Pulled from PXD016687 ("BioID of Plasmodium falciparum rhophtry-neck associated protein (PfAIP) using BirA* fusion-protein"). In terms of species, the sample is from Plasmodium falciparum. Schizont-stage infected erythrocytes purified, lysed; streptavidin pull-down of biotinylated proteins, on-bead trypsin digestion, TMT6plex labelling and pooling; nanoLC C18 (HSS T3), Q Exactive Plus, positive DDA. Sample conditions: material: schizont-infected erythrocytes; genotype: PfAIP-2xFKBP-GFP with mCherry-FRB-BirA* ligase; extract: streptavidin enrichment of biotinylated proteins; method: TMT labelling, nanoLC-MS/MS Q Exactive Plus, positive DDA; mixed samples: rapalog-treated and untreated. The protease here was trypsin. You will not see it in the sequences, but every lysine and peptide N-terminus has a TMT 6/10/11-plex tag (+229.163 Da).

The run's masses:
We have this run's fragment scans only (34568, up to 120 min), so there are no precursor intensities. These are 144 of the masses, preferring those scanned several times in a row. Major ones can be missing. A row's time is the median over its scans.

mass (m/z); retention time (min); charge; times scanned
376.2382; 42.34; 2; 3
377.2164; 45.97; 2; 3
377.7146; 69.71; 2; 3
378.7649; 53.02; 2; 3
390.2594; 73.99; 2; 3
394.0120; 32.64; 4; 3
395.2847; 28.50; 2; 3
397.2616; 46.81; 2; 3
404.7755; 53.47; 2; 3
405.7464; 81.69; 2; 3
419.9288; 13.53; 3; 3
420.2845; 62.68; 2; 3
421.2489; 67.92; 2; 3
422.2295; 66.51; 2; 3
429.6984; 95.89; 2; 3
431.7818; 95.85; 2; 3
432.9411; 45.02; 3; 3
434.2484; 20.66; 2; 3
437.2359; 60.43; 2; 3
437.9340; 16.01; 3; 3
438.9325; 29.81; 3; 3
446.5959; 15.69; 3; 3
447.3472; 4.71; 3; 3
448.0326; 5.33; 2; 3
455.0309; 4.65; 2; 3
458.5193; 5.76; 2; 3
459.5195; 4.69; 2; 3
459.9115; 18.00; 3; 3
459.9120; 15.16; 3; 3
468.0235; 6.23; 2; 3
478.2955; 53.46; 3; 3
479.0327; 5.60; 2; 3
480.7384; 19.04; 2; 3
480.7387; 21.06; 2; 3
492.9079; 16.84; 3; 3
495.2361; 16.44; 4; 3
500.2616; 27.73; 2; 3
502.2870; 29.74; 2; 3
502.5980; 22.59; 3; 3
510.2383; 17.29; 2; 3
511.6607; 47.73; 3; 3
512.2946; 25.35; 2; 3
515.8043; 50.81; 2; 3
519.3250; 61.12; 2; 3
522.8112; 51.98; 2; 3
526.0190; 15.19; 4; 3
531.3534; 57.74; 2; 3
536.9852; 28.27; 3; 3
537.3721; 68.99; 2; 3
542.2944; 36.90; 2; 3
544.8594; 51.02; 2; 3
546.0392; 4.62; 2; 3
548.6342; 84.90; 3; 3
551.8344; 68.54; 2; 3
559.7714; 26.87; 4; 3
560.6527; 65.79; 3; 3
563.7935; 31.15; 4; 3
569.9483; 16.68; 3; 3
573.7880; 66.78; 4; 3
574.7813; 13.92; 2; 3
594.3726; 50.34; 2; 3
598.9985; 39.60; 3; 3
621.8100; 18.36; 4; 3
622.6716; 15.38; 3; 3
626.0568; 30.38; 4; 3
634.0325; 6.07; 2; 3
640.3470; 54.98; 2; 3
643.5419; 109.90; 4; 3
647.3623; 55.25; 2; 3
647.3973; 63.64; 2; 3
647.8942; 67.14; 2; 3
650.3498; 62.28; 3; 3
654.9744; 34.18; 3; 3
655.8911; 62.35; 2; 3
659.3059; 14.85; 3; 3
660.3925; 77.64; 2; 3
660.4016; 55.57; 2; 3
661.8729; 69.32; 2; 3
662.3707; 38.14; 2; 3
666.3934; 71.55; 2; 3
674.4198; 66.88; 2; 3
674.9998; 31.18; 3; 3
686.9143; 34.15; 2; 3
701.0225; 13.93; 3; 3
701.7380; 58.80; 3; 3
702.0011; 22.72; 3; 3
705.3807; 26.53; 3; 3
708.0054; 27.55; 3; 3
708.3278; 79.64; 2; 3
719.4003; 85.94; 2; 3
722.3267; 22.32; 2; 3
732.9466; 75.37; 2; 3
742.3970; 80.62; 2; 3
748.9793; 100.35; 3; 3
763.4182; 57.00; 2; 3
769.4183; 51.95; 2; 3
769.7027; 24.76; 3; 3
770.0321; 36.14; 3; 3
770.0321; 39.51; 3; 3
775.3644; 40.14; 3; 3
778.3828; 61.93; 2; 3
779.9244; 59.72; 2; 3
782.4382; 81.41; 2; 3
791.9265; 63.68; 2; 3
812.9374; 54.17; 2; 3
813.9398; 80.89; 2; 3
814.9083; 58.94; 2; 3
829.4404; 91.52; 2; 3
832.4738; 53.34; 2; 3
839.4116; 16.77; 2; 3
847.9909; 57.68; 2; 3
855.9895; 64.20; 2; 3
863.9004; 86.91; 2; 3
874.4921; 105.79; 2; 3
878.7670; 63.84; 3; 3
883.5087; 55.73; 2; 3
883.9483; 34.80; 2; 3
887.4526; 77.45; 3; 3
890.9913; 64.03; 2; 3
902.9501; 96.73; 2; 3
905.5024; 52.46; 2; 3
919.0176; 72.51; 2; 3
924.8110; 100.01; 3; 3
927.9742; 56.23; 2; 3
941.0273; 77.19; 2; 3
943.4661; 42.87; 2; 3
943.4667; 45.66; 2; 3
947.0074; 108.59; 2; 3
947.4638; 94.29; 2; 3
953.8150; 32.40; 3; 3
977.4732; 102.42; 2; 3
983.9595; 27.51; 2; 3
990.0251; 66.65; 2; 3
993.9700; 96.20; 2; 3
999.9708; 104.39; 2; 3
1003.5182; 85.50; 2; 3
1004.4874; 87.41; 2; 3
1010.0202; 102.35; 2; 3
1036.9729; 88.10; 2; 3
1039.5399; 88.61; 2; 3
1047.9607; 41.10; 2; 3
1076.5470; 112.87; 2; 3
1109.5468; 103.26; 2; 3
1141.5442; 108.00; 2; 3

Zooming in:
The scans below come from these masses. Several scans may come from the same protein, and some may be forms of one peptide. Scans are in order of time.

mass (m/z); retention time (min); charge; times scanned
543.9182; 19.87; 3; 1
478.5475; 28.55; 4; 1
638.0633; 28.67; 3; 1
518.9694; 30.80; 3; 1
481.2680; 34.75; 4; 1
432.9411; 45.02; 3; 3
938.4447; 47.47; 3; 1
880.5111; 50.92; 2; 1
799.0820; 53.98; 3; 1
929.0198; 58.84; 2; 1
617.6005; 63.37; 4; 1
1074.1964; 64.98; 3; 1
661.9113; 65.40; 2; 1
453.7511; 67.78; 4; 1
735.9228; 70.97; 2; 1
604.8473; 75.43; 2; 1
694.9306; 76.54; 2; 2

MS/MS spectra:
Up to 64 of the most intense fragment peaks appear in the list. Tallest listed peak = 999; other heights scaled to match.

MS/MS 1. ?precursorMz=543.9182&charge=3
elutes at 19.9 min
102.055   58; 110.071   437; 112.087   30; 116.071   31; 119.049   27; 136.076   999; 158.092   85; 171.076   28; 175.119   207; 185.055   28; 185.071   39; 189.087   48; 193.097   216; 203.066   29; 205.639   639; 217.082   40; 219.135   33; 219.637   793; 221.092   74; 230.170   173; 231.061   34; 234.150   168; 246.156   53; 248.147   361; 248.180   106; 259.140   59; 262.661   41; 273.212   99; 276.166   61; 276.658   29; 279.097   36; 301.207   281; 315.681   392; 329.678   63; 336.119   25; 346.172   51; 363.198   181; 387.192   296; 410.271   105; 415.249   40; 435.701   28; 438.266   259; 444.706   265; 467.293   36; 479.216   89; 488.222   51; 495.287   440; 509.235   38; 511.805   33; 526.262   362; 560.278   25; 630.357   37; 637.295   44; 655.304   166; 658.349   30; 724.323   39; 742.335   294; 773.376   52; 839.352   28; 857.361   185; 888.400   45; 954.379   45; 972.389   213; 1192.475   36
Fragment assignments: 175.119 -> y1 +R | 276.166 -> y2 +T | 363.198 -> y3 +S | 526.262 -> y4 +Y | 655.304 -> y5 +E | 742.335 -> y6 +S | 857.361 -> y7 +D | 972.389 -> y8 +D | 1192.475 -> y10 +GY | 301.207 -> b1 +A | 438.266 -> b2 +H | 219.637 -> b2 2+ | 495.287 -> b3 +G | 248.147 -> b3 2+ | 658.349 -> b4 +Y | 329.678 -> b4 2+ | 773.376 -> b5 +D | 387.192 -> b5 2+ | 888.400 -> b6 +D | 444.706 -> b6 2+ | 488.222 -> b7 2+ +S | 158.092 -> y1-NH3 | 259.140 -> y2-NH3 | 346.172 -> y3-NH3 | 509.235 -> y4-NH3 | 637.295 -> y5-H2O | 724.323 -> y6-H2O | 839.352 -> y7-H2O | 954.379 -> y8-H2O | 435.701 -> b6-H2O 2+ | 479.216 -> b7-H2O 2+ | 273.212 -> a1 | 410.271 -> a2 | 467.293 -> a3 | 630.357 -> a4 | 171.076 -> internal ST-H2O | 185.055 -> internal DS-H2O | 189.087 -> internal ST | 193.097 -> internal GY-CO | 203.066 -> internal DS | 217.082 -> internal SE | 221.092 -> internal GY | 231.061 -> internal DD | 279.097 -> internal YD | 336.119 -> internal GYD | 102.055 -> imm E | 110.071 -> imm H | 112.087 -> imm R-NH3 | 136.076 -> imm Y | 230.170 -> whole tag
Possible identities: {"AHGYDDSEYSTR": 0.99}

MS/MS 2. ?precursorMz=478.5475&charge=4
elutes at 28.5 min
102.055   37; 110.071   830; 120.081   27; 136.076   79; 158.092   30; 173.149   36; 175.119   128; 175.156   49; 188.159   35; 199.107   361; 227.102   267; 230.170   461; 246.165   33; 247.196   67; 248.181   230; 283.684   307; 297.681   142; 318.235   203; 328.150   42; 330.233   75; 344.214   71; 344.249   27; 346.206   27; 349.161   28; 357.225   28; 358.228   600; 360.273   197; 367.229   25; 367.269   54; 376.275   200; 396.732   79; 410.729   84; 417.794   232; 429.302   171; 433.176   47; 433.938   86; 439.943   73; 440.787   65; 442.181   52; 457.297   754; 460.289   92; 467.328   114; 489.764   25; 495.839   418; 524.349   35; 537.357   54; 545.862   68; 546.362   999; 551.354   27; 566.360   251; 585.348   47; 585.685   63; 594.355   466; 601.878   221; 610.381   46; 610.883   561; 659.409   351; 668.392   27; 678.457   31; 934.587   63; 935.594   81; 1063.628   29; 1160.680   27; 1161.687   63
Fragment assignments: 376.275 -> y1 +K | 367.269 -> y2 2+ +K | 417.794 -> y3 2+ +T | 467.328 -> y4 2+ +V | 495.839 -> y5 2+ +G | 546.362 -> y6 2+ +T | 610.883 -> y7 2+ +E | 659.409 -> y8 2+ +P | 439.943 -> y8 3+ | 358.228 -> b1 +Q | 457.297 -> b2 +V | 594.355 -> b3 +H | 297.681 -> b3 2+ | 346.206 -> b4 2+ +P | 410.729 -> b5 2+ +E | 489.764 -> b7 2+ +TG | 537.357 -> y6-H2O 2+ | 601.878 -> y7-H2O 2+ | 330.233 -> a1 | 429.302 -> a2 | 566.360 -> a3 | 199.107 -> internal PE-CO | 227.102 -> internal PE | 328.150 -> internal PET | 102.055 -> imm E | 110.071 -> imm H | 230.170 -> whole tag
Possible identities: {"QVHPETGVTKK": 0.99}

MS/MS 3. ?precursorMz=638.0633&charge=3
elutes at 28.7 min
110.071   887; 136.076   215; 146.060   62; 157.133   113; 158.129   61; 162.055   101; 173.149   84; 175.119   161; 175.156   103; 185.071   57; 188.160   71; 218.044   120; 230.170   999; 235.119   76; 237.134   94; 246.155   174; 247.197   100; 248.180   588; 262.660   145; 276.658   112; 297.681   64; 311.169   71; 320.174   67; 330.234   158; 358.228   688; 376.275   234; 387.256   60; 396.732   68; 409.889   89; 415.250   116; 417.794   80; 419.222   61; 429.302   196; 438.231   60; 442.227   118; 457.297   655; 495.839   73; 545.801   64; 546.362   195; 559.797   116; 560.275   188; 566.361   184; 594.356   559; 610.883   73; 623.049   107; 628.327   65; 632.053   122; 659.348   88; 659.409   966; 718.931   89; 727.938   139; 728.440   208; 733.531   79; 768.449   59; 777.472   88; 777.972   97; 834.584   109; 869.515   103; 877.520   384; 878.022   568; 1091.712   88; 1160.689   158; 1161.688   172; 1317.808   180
Fragment assignments: 376.275 -> y1 +K | 733.531 -> y2 +K | 834.584 -> y3 +T | 417.794 -> y3 2+ | 495.839 -> y5 2+ +GV | 1091.712 -> y6 +T | 546.362 -> y6 2+ | 610.883 -> y7 2+ +E | 1317.808 -> y8 +P | 659.409 -> y8 2+ | 727.938 -> y9 2+ +H | 777.472 -> y10 2+ +V | 358.228 -> b1 +Q | 457.297 -> b2 +V | 594.356 -> b3 +H | 297.681 -> b3 2+ | 768.449 -> b10 2+ | 718.931 -> y9-H2O 2+ | 330.234 -> a1 | 429.302 -> a2 | 566.361 -> a3 | 632.053 -> parent-NH3 3+ | 235.119 -> internal HP | 237.134 -> internal VH | 110.071 -> imm H | 230.170 -> whole tag | 728.440 -> y9 2+ iso1 | 777.972 -> y10 2+ iso1
Possible identities: {"QVHPETGVTKK isolated at M+1": 0.99}

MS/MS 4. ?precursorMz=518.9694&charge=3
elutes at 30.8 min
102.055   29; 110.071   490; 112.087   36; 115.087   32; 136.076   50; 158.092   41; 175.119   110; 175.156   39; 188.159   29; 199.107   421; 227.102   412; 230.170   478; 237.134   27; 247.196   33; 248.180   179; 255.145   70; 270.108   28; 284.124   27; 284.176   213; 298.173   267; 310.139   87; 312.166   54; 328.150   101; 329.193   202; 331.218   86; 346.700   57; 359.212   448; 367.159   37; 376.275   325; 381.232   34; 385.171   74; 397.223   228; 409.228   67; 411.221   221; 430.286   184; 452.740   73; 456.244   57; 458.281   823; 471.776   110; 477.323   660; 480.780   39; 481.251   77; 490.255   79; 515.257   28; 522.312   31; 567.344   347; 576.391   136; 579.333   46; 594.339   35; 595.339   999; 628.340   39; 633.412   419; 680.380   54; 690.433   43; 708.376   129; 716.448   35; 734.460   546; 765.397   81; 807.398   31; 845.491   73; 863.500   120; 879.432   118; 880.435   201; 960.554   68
Fragment assignments: 376.275 -> y1 +K | 477.323 -> y2 +T | 576.391 -> y3 +V | 633.412 -> y4 +G | 734.460 -> y5 +T | 863.500 -> y6 +E | 960.554 -> y7 +P | 480.780 -> y7 2+ | 359.212 -> b1 +Q[Deamidated] | 458.281 -> b2 +V | 595.339 -> b3 +H | 298.173 -> b3 2+ | 346.700 -> b4 2+ +P | 411.221 -> b5 2+ +E | 490.255 -> b7 2+ +TG | 716.448 -> y5-H2O | 845.491 -> y6-H2O | 471.776 -> y7-H2O 2+ | 452.740 -> b6-H2O 2+ | 481.251 -> b7-H2O 2+ | 331.218 -> a1 | 430.286 -> a2 | 567.344 -> a3 | 199.107 -> internal PE-CO | 227.102 -> internal PE | 237.134 -> internal VH | 310.139 -> internal PET-H2O | 328.150 -> internal PET | 385.171 -> internal PETG | 102.055 -> imm E | 110.071 -> imm H | 230.170 -> whole tag
Possible identities: {"Q[Deamidated]VHPETGVTK": 0.99}

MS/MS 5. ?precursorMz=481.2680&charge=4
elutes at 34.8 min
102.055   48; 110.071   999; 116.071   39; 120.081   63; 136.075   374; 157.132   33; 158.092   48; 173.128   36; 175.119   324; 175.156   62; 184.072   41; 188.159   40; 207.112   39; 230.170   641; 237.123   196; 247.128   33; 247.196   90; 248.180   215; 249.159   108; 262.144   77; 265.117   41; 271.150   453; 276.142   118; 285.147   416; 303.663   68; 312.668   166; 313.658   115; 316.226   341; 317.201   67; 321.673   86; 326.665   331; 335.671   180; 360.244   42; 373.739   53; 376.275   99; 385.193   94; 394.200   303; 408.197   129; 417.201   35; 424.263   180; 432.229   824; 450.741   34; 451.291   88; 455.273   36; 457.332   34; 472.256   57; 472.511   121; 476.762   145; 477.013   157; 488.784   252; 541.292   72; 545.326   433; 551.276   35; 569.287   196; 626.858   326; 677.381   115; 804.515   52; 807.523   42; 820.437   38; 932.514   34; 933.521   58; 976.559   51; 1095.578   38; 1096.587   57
Fragment assignments: 175.119 -> y1 +R | 316.226 -> y3 2+ +KV | 373.739 -> y4 2+ +D | 424.263 -> y5 2+ +T | 976.559 -> y6 +E | 488.784 -> y6 2+ | 545.326 -> y7 2+ +I | 626.858 -> y8 2+ +Y | 677.381 -> y9 2+ +T | 317.201 -> b1 +S | 432.229 -> b2 +D | 569.287 -> b3 +H | 285.147 -> b3 2+ | 335.671 -> b4 2+ +T | 417.201 -> b5 2+ +Y | 158.092 -> y1-NH3 | 551.276 -> b3-H2O | 276.142 -> b3-H2O 2+ | 326.665 -> b4-H2O 2+ | 408.197 -> b5-H2O 2+ | 541.292 -> a3 | 476.762 -> parent-H2O 4+ | 477.013 -> parent-NH3 4+ | 237.123 -> internal TY-CO | 265.117 -> internal TY | 457.332 -> internal KV | 102.055 -> imm E | 110.071 -> imm H | 136.075 -> imm Y | 230.170 -> whole tag
Possible identities: {"SDHTYIETDKVR": 0.99}

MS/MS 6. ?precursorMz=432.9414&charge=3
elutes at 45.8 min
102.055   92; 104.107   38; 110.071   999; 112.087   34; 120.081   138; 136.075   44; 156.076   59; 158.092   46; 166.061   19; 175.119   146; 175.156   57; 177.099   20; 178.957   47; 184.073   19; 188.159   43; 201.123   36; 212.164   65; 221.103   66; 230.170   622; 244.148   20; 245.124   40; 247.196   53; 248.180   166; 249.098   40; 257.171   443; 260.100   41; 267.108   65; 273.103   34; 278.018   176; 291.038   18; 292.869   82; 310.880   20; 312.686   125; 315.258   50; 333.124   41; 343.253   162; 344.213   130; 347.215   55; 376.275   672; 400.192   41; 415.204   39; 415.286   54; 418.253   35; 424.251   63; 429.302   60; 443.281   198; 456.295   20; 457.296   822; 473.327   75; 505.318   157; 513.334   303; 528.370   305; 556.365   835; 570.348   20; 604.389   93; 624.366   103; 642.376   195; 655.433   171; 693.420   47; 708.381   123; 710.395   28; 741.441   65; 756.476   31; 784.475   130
Fragment assignments: 376.275 -> y1 +K | 513.334 -> y2 +H | 257.171 -> y2 2+ | 642.376 -> y3 +E | 741.441 -> y4 +V | 343.253 -> b1 +L | 457.296 -> b2 +N | 556.365 -> b3 +V | 655.433 -> b4 +V | 784.475 -> b5 +E | 624.366 -> y3-H2O | 312.686 -> y3-H2O 2+ | 315.258 -> a1 | 429.302 -> a2 | 528.370 -> a3 | 756.476 -> a5 | 249.098 -> internal EH-H2O | 267.108 -> internal EH | 102.055 -> imm E | 110.071 -> imm H | 230.170 -> whole tag
Possible identities: {"LNVVEHK": 0.99}

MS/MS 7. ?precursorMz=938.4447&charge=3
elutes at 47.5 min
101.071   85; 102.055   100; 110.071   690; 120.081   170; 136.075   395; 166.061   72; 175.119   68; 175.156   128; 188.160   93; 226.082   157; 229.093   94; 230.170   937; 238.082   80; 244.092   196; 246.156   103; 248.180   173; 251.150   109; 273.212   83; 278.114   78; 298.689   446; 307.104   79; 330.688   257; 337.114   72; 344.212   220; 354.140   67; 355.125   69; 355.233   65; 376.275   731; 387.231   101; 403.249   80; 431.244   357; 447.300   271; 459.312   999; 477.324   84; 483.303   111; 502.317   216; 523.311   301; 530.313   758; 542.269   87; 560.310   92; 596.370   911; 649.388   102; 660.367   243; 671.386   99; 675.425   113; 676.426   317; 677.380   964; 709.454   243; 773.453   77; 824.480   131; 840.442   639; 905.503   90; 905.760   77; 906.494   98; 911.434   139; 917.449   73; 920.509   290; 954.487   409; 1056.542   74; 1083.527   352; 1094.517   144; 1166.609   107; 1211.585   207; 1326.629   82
Fragment assignments: 376.275 -> y1 +K | 523.311 -> y2 +M[Oxidation] | 660.367 -> y3 +H | 330.688 -> y3 2+ | 773.453 -> y4 +I | 387.231 -> y4 2+ | 344.212 -> b1 +N | 431.244 -> b2 +S | 530.313 -> b3 +V | 677.380 -> b4 +F | 840.442 -> b5 +Y | 954.487 -> b6 +N | 1083.527 -> b7 +E | 1211.585 -> b8 +Q | 459.312 -> y2-CH4SO | 596.370 -> y3-CH4SO | 298.689 -> y3-CH4SO 2+ | 709.454 -> y4-CH4SO | 355.233 -> y4-CH4SO 2+ | 824.480 -> y5-CH4SO | 1166.609 -> y8-CH4SO | 403.249 -> a2 | 502.317 -> a3 | 649.388 -> a4 | 226.082 -> internal NE-H2O | 229.093 -> internal NN | 244.092 -> internal NE | 251.150 -> internal IH | 278.114 -> internal YN | 101.071 -> imm Q | 102.055 -> imm E | 110.071 -> imm H | 120.081 -> imm F | 136.075 -> imm Y | 230.170 -> whole tag
Possible identities: {"NSVFYNEQNEENNNDIHM[Oxidation]K": 0.99}

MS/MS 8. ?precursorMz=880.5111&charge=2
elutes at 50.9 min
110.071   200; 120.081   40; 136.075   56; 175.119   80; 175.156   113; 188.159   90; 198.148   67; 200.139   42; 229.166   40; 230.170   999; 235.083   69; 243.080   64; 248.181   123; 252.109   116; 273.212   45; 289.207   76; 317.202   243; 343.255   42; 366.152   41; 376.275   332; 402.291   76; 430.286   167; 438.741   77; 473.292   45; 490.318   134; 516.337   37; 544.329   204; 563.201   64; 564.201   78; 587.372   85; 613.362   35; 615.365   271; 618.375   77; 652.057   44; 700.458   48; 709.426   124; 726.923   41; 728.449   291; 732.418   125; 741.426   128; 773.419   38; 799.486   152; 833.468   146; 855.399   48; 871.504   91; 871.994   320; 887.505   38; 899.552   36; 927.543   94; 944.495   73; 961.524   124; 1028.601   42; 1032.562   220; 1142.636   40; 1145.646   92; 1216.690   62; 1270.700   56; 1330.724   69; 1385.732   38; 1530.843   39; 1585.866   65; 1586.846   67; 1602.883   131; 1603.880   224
Fragment assignments: 376.275 -> y1 +K | 490.318 -> y2 +N | 618.375 -> y3 +Q | 732.418 -> y4 +N | 833.468 -> y5 +T | 961.524 -> y6 +Q | 1032.562 -> y7 +A | 1145.646 -> y8 +L | 1216.690 -> y9 +A | 1330.724 -> y10 +N | 317.202 -> b1 +S | 430.286 -> b2 +I | 544.329 -> b3 +N | 615.365 -> b4 +A | 728.449 -> b5 +L | 799.486 -> b6 +A | 927.543 -> b7 +Q | 1028.601 -> b8 +T | 1142.636 -> b9 +N | 1270.700 -> b10 +Q | 473.292 -> y2-NH3 | 944.495 -> y6-NH3 | 289.207 -> a1 | 402.291 -> a2 | 516.337 -> a3 | 587.372 -> a4 | 700.458 -> a5 | 899.552 -> a7 | 871.504 -> parent-H2O 2+ | 871.994 -> parent-NH3 2+ | 230.170 -> whole tag
Possible identities: {"SINALAQTNQNK": 0.99}

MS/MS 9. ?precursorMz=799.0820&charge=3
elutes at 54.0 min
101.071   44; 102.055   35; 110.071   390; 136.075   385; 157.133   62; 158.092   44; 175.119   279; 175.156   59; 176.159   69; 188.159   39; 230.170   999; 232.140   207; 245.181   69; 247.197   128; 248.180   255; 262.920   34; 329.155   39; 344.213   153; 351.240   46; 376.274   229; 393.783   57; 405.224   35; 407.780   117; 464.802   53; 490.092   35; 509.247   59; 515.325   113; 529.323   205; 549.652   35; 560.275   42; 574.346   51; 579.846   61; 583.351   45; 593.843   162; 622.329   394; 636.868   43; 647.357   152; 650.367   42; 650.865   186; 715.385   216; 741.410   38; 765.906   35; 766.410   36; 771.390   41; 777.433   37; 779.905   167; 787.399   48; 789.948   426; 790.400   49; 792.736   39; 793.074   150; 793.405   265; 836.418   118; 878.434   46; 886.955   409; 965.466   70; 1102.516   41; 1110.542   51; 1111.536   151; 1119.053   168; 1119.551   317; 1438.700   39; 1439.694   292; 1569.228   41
Fragment assignments: 175.119 -> y1 +R | 232.140 -> y2 +G | 509.247 -> y4 +YN | 622.329 -> y5 +I | 836.418 -> y7 +VD | 965.466 -> y8 +E | 344.213 -> b1 +N | 351.240 -> b2 2+ +K | 407.780 -> b3 2+ +L | 464.802 -> b4 2+ +N | 529.323 -> b5 2+ +E | 593.843 -> b6 2+ +E | 650.865 -> b7 2+ +N | 715.385 -> b8 2+ +E | 779.905 -> b9 2+ +E | 886.955 -> b11 2+ +VD | 158.092 -> y1-NH3 | 329.155 -> y3-NH3 | 771.390 -> b9-NH3 2+ | 878.434 -> b11-NH3 2+ | 792.736 -> parent-H2O 3+ | 793.074 -> parent-NH3 3+ | 102.055 -> imm E | 136.075 -> imm Y | 230.170 -> whole tag | 793.405 -> parent-NH3 3+ iso1
Possible identities: {"NKLNEENEEVDIYNGR isolated at M+1": 0.99}

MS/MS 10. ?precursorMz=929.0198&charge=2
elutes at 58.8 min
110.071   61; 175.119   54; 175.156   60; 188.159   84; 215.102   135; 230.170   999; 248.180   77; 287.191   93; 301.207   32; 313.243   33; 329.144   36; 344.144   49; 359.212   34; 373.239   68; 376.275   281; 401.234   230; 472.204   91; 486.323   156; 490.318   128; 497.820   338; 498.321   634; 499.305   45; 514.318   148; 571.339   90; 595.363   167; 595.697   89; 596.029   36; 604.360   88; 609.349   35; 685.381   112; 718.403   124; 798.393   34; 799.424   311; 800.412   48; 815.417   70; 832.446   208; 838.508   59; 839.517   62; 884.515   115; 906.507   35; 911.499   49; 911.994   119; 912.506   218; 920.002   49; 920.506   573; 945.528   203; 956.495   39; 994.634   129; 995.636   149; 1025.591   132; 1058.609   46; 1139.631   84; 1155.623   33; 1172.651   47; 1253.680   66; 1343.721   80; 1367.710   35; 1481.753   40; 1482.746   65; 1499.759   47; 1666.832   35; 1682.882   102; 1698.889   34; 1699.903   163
Fragment assignments: 376.275 -> y1 +K | 490.318 -> y2 +N | 604.360 -> y3 +N | 718.403 -> y4 +N | 832.446 -> y5 +N | 945.528 -> y6 +L | 1058.609 -> y7 +I | 1172.651 -> y8 +N | 1343.721 -> y10 +GN | 287.191 -> b1 +G | 401.234 -> b2 +N | 514.318 -> b3 +L | 571.339 -> b4 +G | 685.381 -> b5 +N | 799.424 -> b6 +N | 912.506 -> b7 +I | 1025.591 -> b8 +L | 1139.631 -> b9 +N | 1253.680 -> b10 +N | 1367.710 -> b11 +N | 1481.753 -> b12 +N | 815.417 -> y5-NH3 | 1155.623 -> y8-NH3 | 373.239 -> a2 | 486.323 -> a3 | 884.515 -> a7 | 920.506 -> parent-NH3 2+ | 230.170 -> whole tag | 1482.746 -> b12 iso1
Possible identities: {"GNLGNNILNNNNK": 0.99}

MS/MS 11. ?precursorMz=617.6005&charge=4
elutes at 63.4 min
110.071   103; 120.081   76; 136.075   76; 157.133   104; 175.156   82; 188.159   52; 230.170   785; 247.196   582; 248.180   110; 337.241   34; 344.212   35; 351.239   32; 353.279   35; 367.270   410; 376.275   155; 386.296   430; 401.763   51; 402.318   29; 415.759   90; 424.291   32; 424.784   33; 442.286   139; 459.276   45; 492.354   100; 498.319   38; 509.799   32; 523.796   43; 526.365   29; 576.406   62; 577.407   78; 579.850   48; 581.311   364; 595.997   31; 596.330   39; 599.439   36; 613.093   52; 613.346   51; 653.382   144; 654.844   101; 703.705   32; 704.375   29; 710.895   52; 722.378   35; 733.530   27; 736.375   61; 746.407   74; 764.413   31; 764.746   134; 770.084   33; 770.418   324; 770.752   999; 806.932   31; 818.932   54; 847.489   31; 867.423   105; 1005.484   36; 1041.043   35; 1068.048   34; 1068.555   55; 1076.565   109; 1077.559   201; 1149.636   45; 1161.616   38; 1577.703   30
Fragment assignments: 376.275 -> y1 +K | 733.530 -> y2 +K | 367.270 -> y2 2+ | 424.784 -> y3 2+ +D | 498.319 -> y4 2+ +F | 579.850 -> y5 2+ +Y | 653.382 -> y6 2+ +F | 710.895 -> y7 2+ +D | 818.932 -> y9 2+ +SE | 344.212 -> b1 +N | 351.239 -> b2 2+ +K | 415.759 -> b3 2+ +E | 459.276 -> b4 2+ +S | 523.796 -> b5 2+ +E | 1161.616 -> b6 +D | 581.311 -> b6 2+ | 654.844 -> b7 2+ +F | 736.375 -> b8 2+ +Y | 867.423 -> b10 2+ +FD | 613.093 -> parent-NH3 4+ | 120.081 -> imm F | 136.075 -> imm Y | 230.170 -> whole tag | 613.346 -> parent-NH3 4+ iso1
Possible identities: {"NKESEDFYFDKK isolated at M+1": 0.99}

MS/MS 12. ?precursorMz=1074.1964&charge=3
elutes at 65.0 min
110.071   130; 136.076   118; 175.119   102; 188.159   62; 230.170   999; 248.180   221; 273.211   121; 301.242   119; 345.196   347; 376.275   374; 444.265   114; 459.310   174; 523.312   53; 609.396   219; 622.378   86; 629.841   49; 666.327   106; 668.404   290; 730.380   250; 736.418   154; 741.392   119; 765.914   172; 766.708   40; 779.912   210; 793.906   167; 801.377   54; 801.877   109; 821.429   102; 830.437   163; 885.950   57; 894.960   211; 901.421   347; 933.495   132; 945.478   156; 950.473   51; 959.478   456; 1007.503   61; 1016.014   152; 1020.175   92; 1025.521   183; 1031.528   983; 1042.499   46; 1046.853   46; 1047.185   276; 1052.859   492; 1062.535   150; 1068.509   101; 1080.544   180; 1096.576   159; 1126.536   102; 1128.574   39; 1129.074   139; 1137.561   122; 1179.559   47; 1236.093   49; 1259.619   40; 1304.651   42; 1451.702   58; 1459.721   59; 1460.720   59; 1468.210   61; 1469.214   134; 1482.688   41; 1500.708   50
Fragment assignments: 376.275 -> y1 +K | 523.312 -> y2 +M[Oxidation] | 345.196 -> b1 +D | 444.265 -> b2 +V | 901.421 -> b6 | 629.841 -> b7 2+ +K | 730.380 -> b9 2+ +SN | 779.912 -> b10 2+ +V | 830.437 -> b11 2+ +T | 894.960 -> b12 2+ +E | 959.478 -> b13 2+ +E | 1016.014 -> b14 2+ +L | 1080.544 -> b15 2+ +E | 1137.561 -> b16 2+ +N | 459.310 -> y2-CH4SO | 622.378 -> y3-CH4SO | 736.418 -> y4-CH4SO | 1126.536 -> y7-CH4SO | 821.429 -> b11-H2O 2+ | 885.950 -> b12-H2O 2+ | 950.473 -> b13-H2O 2+ | 1007.503 -> b14-NH3 2+ | 1052.859 -> parent-CH4SO 3+ | 1068.509 -> parent-NH3 3+ | 136.076 -> imm Y | 230.170 -> whole tag
Possible identities: {"DVNNNDKSNVTEELENM[Oxidation]NYM[Oxidation]K": 0.99}

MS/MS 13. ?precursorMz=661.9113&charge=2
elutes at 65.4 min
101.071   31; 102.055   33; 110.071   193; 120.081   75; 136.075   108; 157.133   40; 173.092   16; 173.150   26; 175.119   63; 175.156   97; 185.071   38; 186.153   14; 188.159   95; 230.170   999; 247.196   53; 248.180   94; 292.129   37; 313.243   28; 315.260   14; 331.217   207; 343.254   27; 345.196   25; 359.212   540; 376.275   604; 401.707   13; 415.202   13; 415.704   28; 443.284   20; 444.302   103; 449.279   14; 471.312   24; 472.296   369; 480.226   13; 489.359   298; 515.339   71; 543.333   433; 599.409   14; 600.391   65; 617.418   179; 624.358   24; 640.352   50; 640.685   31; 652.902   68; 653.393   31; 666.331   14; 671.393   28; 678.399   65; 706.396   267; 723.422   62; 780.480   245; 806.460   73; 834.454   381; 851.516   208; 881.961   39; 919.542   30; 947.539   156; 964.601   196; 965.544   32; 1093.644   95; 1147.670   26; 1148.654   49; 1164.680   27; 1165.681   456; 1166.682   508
Fragment assignments: 376.275 -> y1 +K | 489.359 -> y2 +I | 617.418 -> y3 +Q | 780.480 -> y4 +Y | 851.516 -> y5 +A | 964.601 -> y6 +L | 359.212 -> b1 +E | 472.296 -> b2 +L | 543.333 -> b3 +A | 706.396 -> b4 +Y | 834.454 -> b5 +Q | 947.539 -> b6 +I | 599.409 -> y3-H2O | 600.391 -> y3-NH3 | 331.217 -> a1 | 444.302 -> a2 | 515.339 -> a3 | 678.399 -> a4 | 806.460 -> a5 | 919.542 -> a6 | 652.902 -> parent-H2O 2+ | 653.393 -> parent-NH3 2+ | 292.129 -> internal YQ | 101.071 -> imm Q | 102.055 -> imm E | 136.075 -> imm Y | 230.170 -> whole tag
Possible identities: {"ELAYQIK": 0.95}

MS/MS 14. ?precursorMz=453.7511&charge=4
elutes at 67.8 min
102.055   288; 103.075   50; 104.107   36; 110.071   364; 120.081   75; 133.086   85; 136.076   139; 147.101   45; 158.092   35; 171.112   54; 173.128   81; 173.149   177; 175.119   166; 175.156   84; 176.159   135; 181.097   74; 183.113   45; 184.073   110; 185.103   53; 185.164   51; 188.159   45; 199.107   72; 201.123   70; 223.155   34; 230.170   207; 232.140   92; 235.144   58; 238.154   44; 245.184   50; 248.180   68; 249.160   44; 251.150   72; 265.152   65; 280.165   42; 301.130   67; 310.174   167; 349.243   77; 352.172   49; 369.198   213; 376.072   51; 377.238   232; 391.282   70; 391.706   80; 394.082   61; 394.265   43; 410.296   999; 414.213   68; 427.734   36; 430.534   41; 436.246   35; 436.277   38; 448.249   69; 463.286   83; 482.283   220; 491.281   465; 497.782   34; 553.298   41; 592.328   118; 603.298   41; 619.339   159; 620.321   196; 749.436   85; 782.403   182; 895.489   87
Fragment assignments: 175.119 -> y1 +R | 232.140 -> y2 +G | 369.198 -> y3 +H | 185.103 -> y3 2+ | 482.283 -> y4 +L | 619.339 -> y5 +H | 310.174 -> y5 2+ | 782.403 -> y6 +Y | 391.706 -> y6 2+ | 895.489 -> y7 +L | 448.249 -> y7 2+ | 497.782 -> y8 2+ +V | 377.238 -> b1 +F | 491.281 -> b2 +N | 620.321 -> b3 +E | 158.092 -> y1-NH3 | 352.172 -> y3-NH3 | 603.298 -> b3-NH3 | 349.243 -> a1 | 463.286 -> a2 | 592.328 -> a3 | 171.112 -> internal PT-CO | 173.128 -> internal TV-CO | 181.097 -> internal PT-H2O | 183.113 -> internal TV-H2O | 199.107 -> internal PT | 201.123 -> internal TV | 223.155 -> internal HL-CO | 251.150 -> internal HL | 301.130 -> internal YH | 414.213 -> internal LYH | 102.055 -> imm E | 110.071 -> imm H | 120.081 -> imm F | 136.076 -> imm Y | 230.170 -> whole tag
Possible identities: {"FNEPTVLYHLHGR": 0.99}

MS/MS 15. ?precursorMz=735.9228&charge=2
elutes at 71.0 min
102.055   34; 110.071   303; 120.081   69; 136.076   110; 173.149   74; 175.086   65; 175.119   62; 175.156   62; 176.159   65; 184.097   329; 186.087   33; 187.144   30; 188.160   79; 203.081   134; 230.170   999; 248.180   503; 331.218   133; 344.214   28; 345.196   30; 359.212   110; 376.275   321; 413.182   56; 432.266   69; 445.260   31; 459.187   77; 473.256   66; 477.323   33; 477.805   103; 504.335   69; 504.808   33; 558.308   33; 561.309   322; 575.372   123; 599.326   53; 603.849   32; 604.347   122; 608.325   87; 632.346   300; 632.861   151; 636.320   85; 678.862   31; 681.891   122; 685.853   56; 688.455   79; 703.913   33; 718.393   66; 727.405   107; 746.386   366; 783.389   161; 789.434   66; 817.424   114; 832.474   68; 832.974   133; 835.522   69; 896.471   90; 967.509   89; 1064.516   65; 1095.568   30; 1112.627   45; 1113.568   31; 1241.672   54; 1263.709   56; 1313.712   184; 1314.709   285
Fragment assignments: 376.275 -> y1 +K | 504.335 -> y2 +Q | 575.372 -> y3 +A | 688.455 -> y4 +L | 835.522 -> y5 +F | 1112.627 -> y7 +NY | 359.212 -> b1 +E | 473.256 -> b2 +N | 636.320 -> b3 +Y | 783.389 -> b4 +F | 896.471 -> b5 +L | 967.509 -> b6 +A | 1095.568 -> b7 +Q | 331.218 -> a1 | 445.260 -> a2 | 608.325 -> a3 | 727.405 -> parent-NH3 2+ | 102.055 -> imm E | 120.081 -> imm F | 136.076 -> imm Y | 230.170 -> whole tag
Possible identities: {"ENYFLAQK": 0.99}

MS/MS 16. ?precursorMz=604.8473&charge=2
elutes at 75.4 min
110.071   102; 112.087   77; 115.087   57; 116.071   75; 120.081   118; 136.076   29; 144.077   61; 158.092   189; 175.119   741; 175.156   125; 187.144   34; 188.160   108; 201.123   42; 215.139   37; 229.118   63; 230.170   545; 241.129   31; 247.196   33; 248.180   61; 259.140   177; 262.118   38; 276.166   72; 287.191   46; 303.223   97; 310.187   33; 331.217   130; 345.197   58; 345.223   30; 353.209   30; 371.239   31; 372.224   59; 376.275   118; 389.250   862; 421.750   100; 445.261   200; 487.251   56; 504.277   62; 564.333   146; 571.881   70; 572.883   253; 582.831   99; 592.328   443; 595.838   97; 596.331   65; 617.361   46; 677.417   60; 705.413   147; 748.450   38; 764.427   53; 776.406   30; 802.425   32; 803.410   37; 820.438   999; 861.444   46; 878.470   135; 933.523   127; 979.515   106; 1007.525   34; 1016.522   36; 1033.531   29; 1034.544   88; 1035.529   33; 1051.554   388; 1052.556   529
Fragment assignments: 175.119 -> y1 +R | 276.166 -> y2 +T | 389.250 -> y3 +L | 504.277 -> y4 +D | 617.361 -> y5 +I | 764.427 -> y6 +F | 878.470 -> y7 +N | 331.217 -> b1 +T | 445.261 -> b2 +N | 592.328 -> b3 +F | 705.413 -> b4 +I | 820.438 -> b5 +D | 933.523 -> b6 +L | 158.092 -> y1-NH3 | 259.140 -> y2-NH3 | 371.239 -> y3-H2O | 372.224 -> y3-NH3 | 487.251 -> y4-NH3 | 861.444 -> y7-NH3 | 802.425 -> b5-H2O | 803.410 -> b5-NH3 | 303.223 -> a1 | 564.333 -> a3 | 677.417 -> a4 | 595.838 -> parent-H2O 2+ | 596.331 -> parent-NH3 2+ | 187.144 -> internal LT-CO | 201.123 -> internal ID-CO | 215.139 -> internal LT | 229.118 -> internal ID | 262.118 -> internal NF | 112.087 -> imm R-NH3 | 120.081 -> imm F | 230.170 -> whole tag
Possible identities: {"TNFIDLTR": 0.99}

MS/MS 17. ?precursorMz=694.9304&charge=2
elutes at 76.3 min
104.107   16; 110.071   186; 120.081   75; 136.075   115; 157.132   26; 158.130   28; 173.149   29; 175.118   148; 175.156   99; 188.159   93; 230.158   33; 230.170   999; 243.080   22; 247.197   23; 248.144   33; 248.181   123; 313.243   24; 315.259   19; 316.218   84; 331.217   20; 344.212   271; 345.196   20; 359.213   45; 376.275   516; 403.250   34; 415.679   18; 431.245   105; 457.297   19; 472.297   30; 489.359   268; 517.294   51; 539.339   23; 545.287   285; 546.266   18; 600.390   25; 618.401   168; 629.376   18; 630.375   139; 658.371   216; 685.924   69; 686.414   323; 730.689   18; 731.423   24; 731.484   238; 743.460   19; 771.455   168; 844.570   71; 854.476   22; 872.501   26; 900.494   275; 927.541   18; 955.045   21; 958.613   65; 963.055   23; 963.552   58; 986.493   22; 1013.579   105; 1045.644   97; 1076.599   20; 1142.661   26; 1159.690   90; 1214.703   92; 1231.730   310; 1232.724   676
Fragment assignments: 376.275 -> y1 +K | 489.359 -> y2 +L | 618.401 -> y3 +E | 731.484 -> y4 +L | 844.570 -> y5 +I | 958.613 -> y6 +N | 1045.644 -> y7 +S | 344.212 -> b1 +N | 431.245 -> b2 +S | 545.287 -> b3 +N | 658.371 -> b4 +I | 771.455 -> b5 +L | 900.494 -> b6 +E | 1013.579 -> b7 +L | 600.390 -> y3-H2O | 316.218 -> a1 | 403.250 -> a2 | 517.294 -> a3 | 630.375 -> a4 | 743.460 -> a5 | 872.501 -> a6 | 685.924 -> parent-H2O 2+ | 686.414 -> parent-NH3 2+ | 230.170 -> whole tag
Possible identities: {"NSNILELK": 0.99}

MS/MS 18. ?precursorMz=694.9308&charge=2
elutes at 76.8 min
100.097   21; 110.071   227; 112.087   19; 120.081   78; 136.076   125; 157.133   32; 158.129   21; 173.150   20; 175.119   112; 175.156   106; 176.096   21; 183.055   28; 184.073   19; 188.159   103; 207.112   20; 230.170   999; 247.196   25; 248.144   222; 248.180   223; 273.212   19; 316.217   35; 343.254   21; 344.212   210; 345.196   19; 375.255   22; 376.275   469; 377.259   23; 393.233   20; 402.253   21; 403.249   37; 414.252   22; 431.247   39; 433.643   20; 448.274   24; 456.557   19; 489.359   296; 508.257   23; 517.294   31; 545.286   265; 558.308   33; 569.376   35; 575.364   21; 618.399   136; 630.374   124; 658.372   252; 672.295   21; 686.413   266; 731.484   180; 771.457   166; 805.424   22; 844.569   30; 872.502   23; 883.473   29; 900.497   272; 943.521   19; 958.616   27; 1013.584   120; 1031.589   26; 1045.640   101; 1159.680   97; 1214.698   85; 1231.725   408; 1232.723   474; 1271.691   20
The same precursor as scan 17. Recurring here: scan 17's b7, y1, y2, y3, y4, y5, y6 and y7.
Fragment assignments: 376.275 -> y1 +K | 489.359 -> y2 +L | 618.399 -> y3 +E | 731.484 -> y4 +L | 844.569 -> y5 +I | 958.616 -> y6 +N | 1045.640 -> y7 +S | 344.212 -> b1 +N | 431.247 -> b2 +S | 545.286 -> b3 +N | 658.372 -> b4 +I | 771.457 -> b5 +L | 900.497 -> b6 +E | 1013.584 -> b7 +L | 883.473 -> b6-NH3 | 316.217 -> a1 | 403.249 -> a2 | 517.294 -> a3 | 630.374 -> a4 | 872.502 -> a6 | 686.413 -> parent-NH3 2+ | 230.170 -> whole tag
Possible identities: {"NSNILELK": 0.99}

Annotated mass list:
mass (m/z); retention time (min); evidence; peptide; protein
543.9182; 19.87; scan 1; AHGYDDSEYSTR; AP2 domain transcription factor AP2-O5, putative (Q8IKY0)
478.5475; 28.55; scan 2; QVHPETGVTKK; Histone H2B (Q8IBV7)
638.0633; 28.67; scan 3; QVHPETGVTKK isolated at M+1; Histone H2B (Q8IBV7)
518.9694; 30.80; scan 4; Q[Deamidated]VHPETGVTK; Histone H2B (Q8IBV7)
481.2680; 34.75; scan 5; SDHTYIETDKVR; delta-COP
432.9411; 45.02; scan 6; LNVVEHK; delta-COP
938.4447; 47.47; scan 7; NSVFYNEQNEENNNDIHM[Oxidation]K; AP2 domain transcription factor AP2-O5, putative (Q8IKY0)
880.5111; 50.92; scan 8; SINALAQTNQNK; Signal recognition particle subunit SRP68 (C6KT56)
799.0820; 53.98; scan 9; NKLNEENEEVDIYNGR isolated at M+1; AP2 domain transcription factor AP2-O5, putative (Q8IKY0)
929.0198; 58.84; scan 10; GNLGNNILNNNNK; RNA helicase (A7U5W6)
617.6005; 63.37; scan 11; NKESEDFYFDKK isolated at M+1; Signal recognition particle subunit SRP68 (C6KT56)
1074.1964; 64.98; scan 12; DVNNNDKSNVTEELENM[Oxidation]NYM[Oxidation]K; Myosin E, putative (C6KSY1)
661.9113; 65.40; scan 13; ELAYQIK; RNA helicase (A7U5W6)
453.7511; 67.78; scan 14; FNEPTVLYHLHGR; Myosin E, putative (C6KSY1)
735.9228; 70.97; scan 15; ENYFLAQK; Signal recognition particle subunit SRP68 (C6KT56)
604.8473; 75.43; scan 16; TNFIDLTR; AP2 domain transcription factor AP2-O5, putative (Q8IKY0)
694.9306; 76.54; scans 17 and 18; NSNILELK; delta-COP

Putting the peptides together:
- Scans 1, 7, 9 and 16: 4 peptides of AP2 domain transcription factor AP2-O5, putative (PF3D7_1449500, Q8IKY0). These scans cover residues 94-112, 180-195, 585-596 and 628-635 of its 715 residues.
- Scans 2, 3 and 4: 2 peptides of Histone H2B (PF3D7_0714000, Q8IBV7). These scans cover residues 44-54 of its 123 residues.
- Scans 5, 6, 17 and 18: 3 peptides of Coatomer subunit delta (delta-COP, Q8MV47). These scans cover residues 44-55, 231-237 and 317-324 of its 487 residues.
- Scans 8, 11 and 15: 3 peptides of Signal recognition particle subunit SRP68 (PF3D7_0621900, C6KT56). These scans cover residues 255-266, 540-547 and 570-581 of its 776 residues.
- Scans 10 and 13: 2 peptides of RNA helicase (A7U5W6). These scans cover residues 29-41 and 154-160 of its 457 residues.
- Scans 12 and 14: 2 peptides of Myosin E, putative (PF3D7_0613900, C6KSY1). These scans cover residues 88-100 and 1515-1535 of its 2153 residues.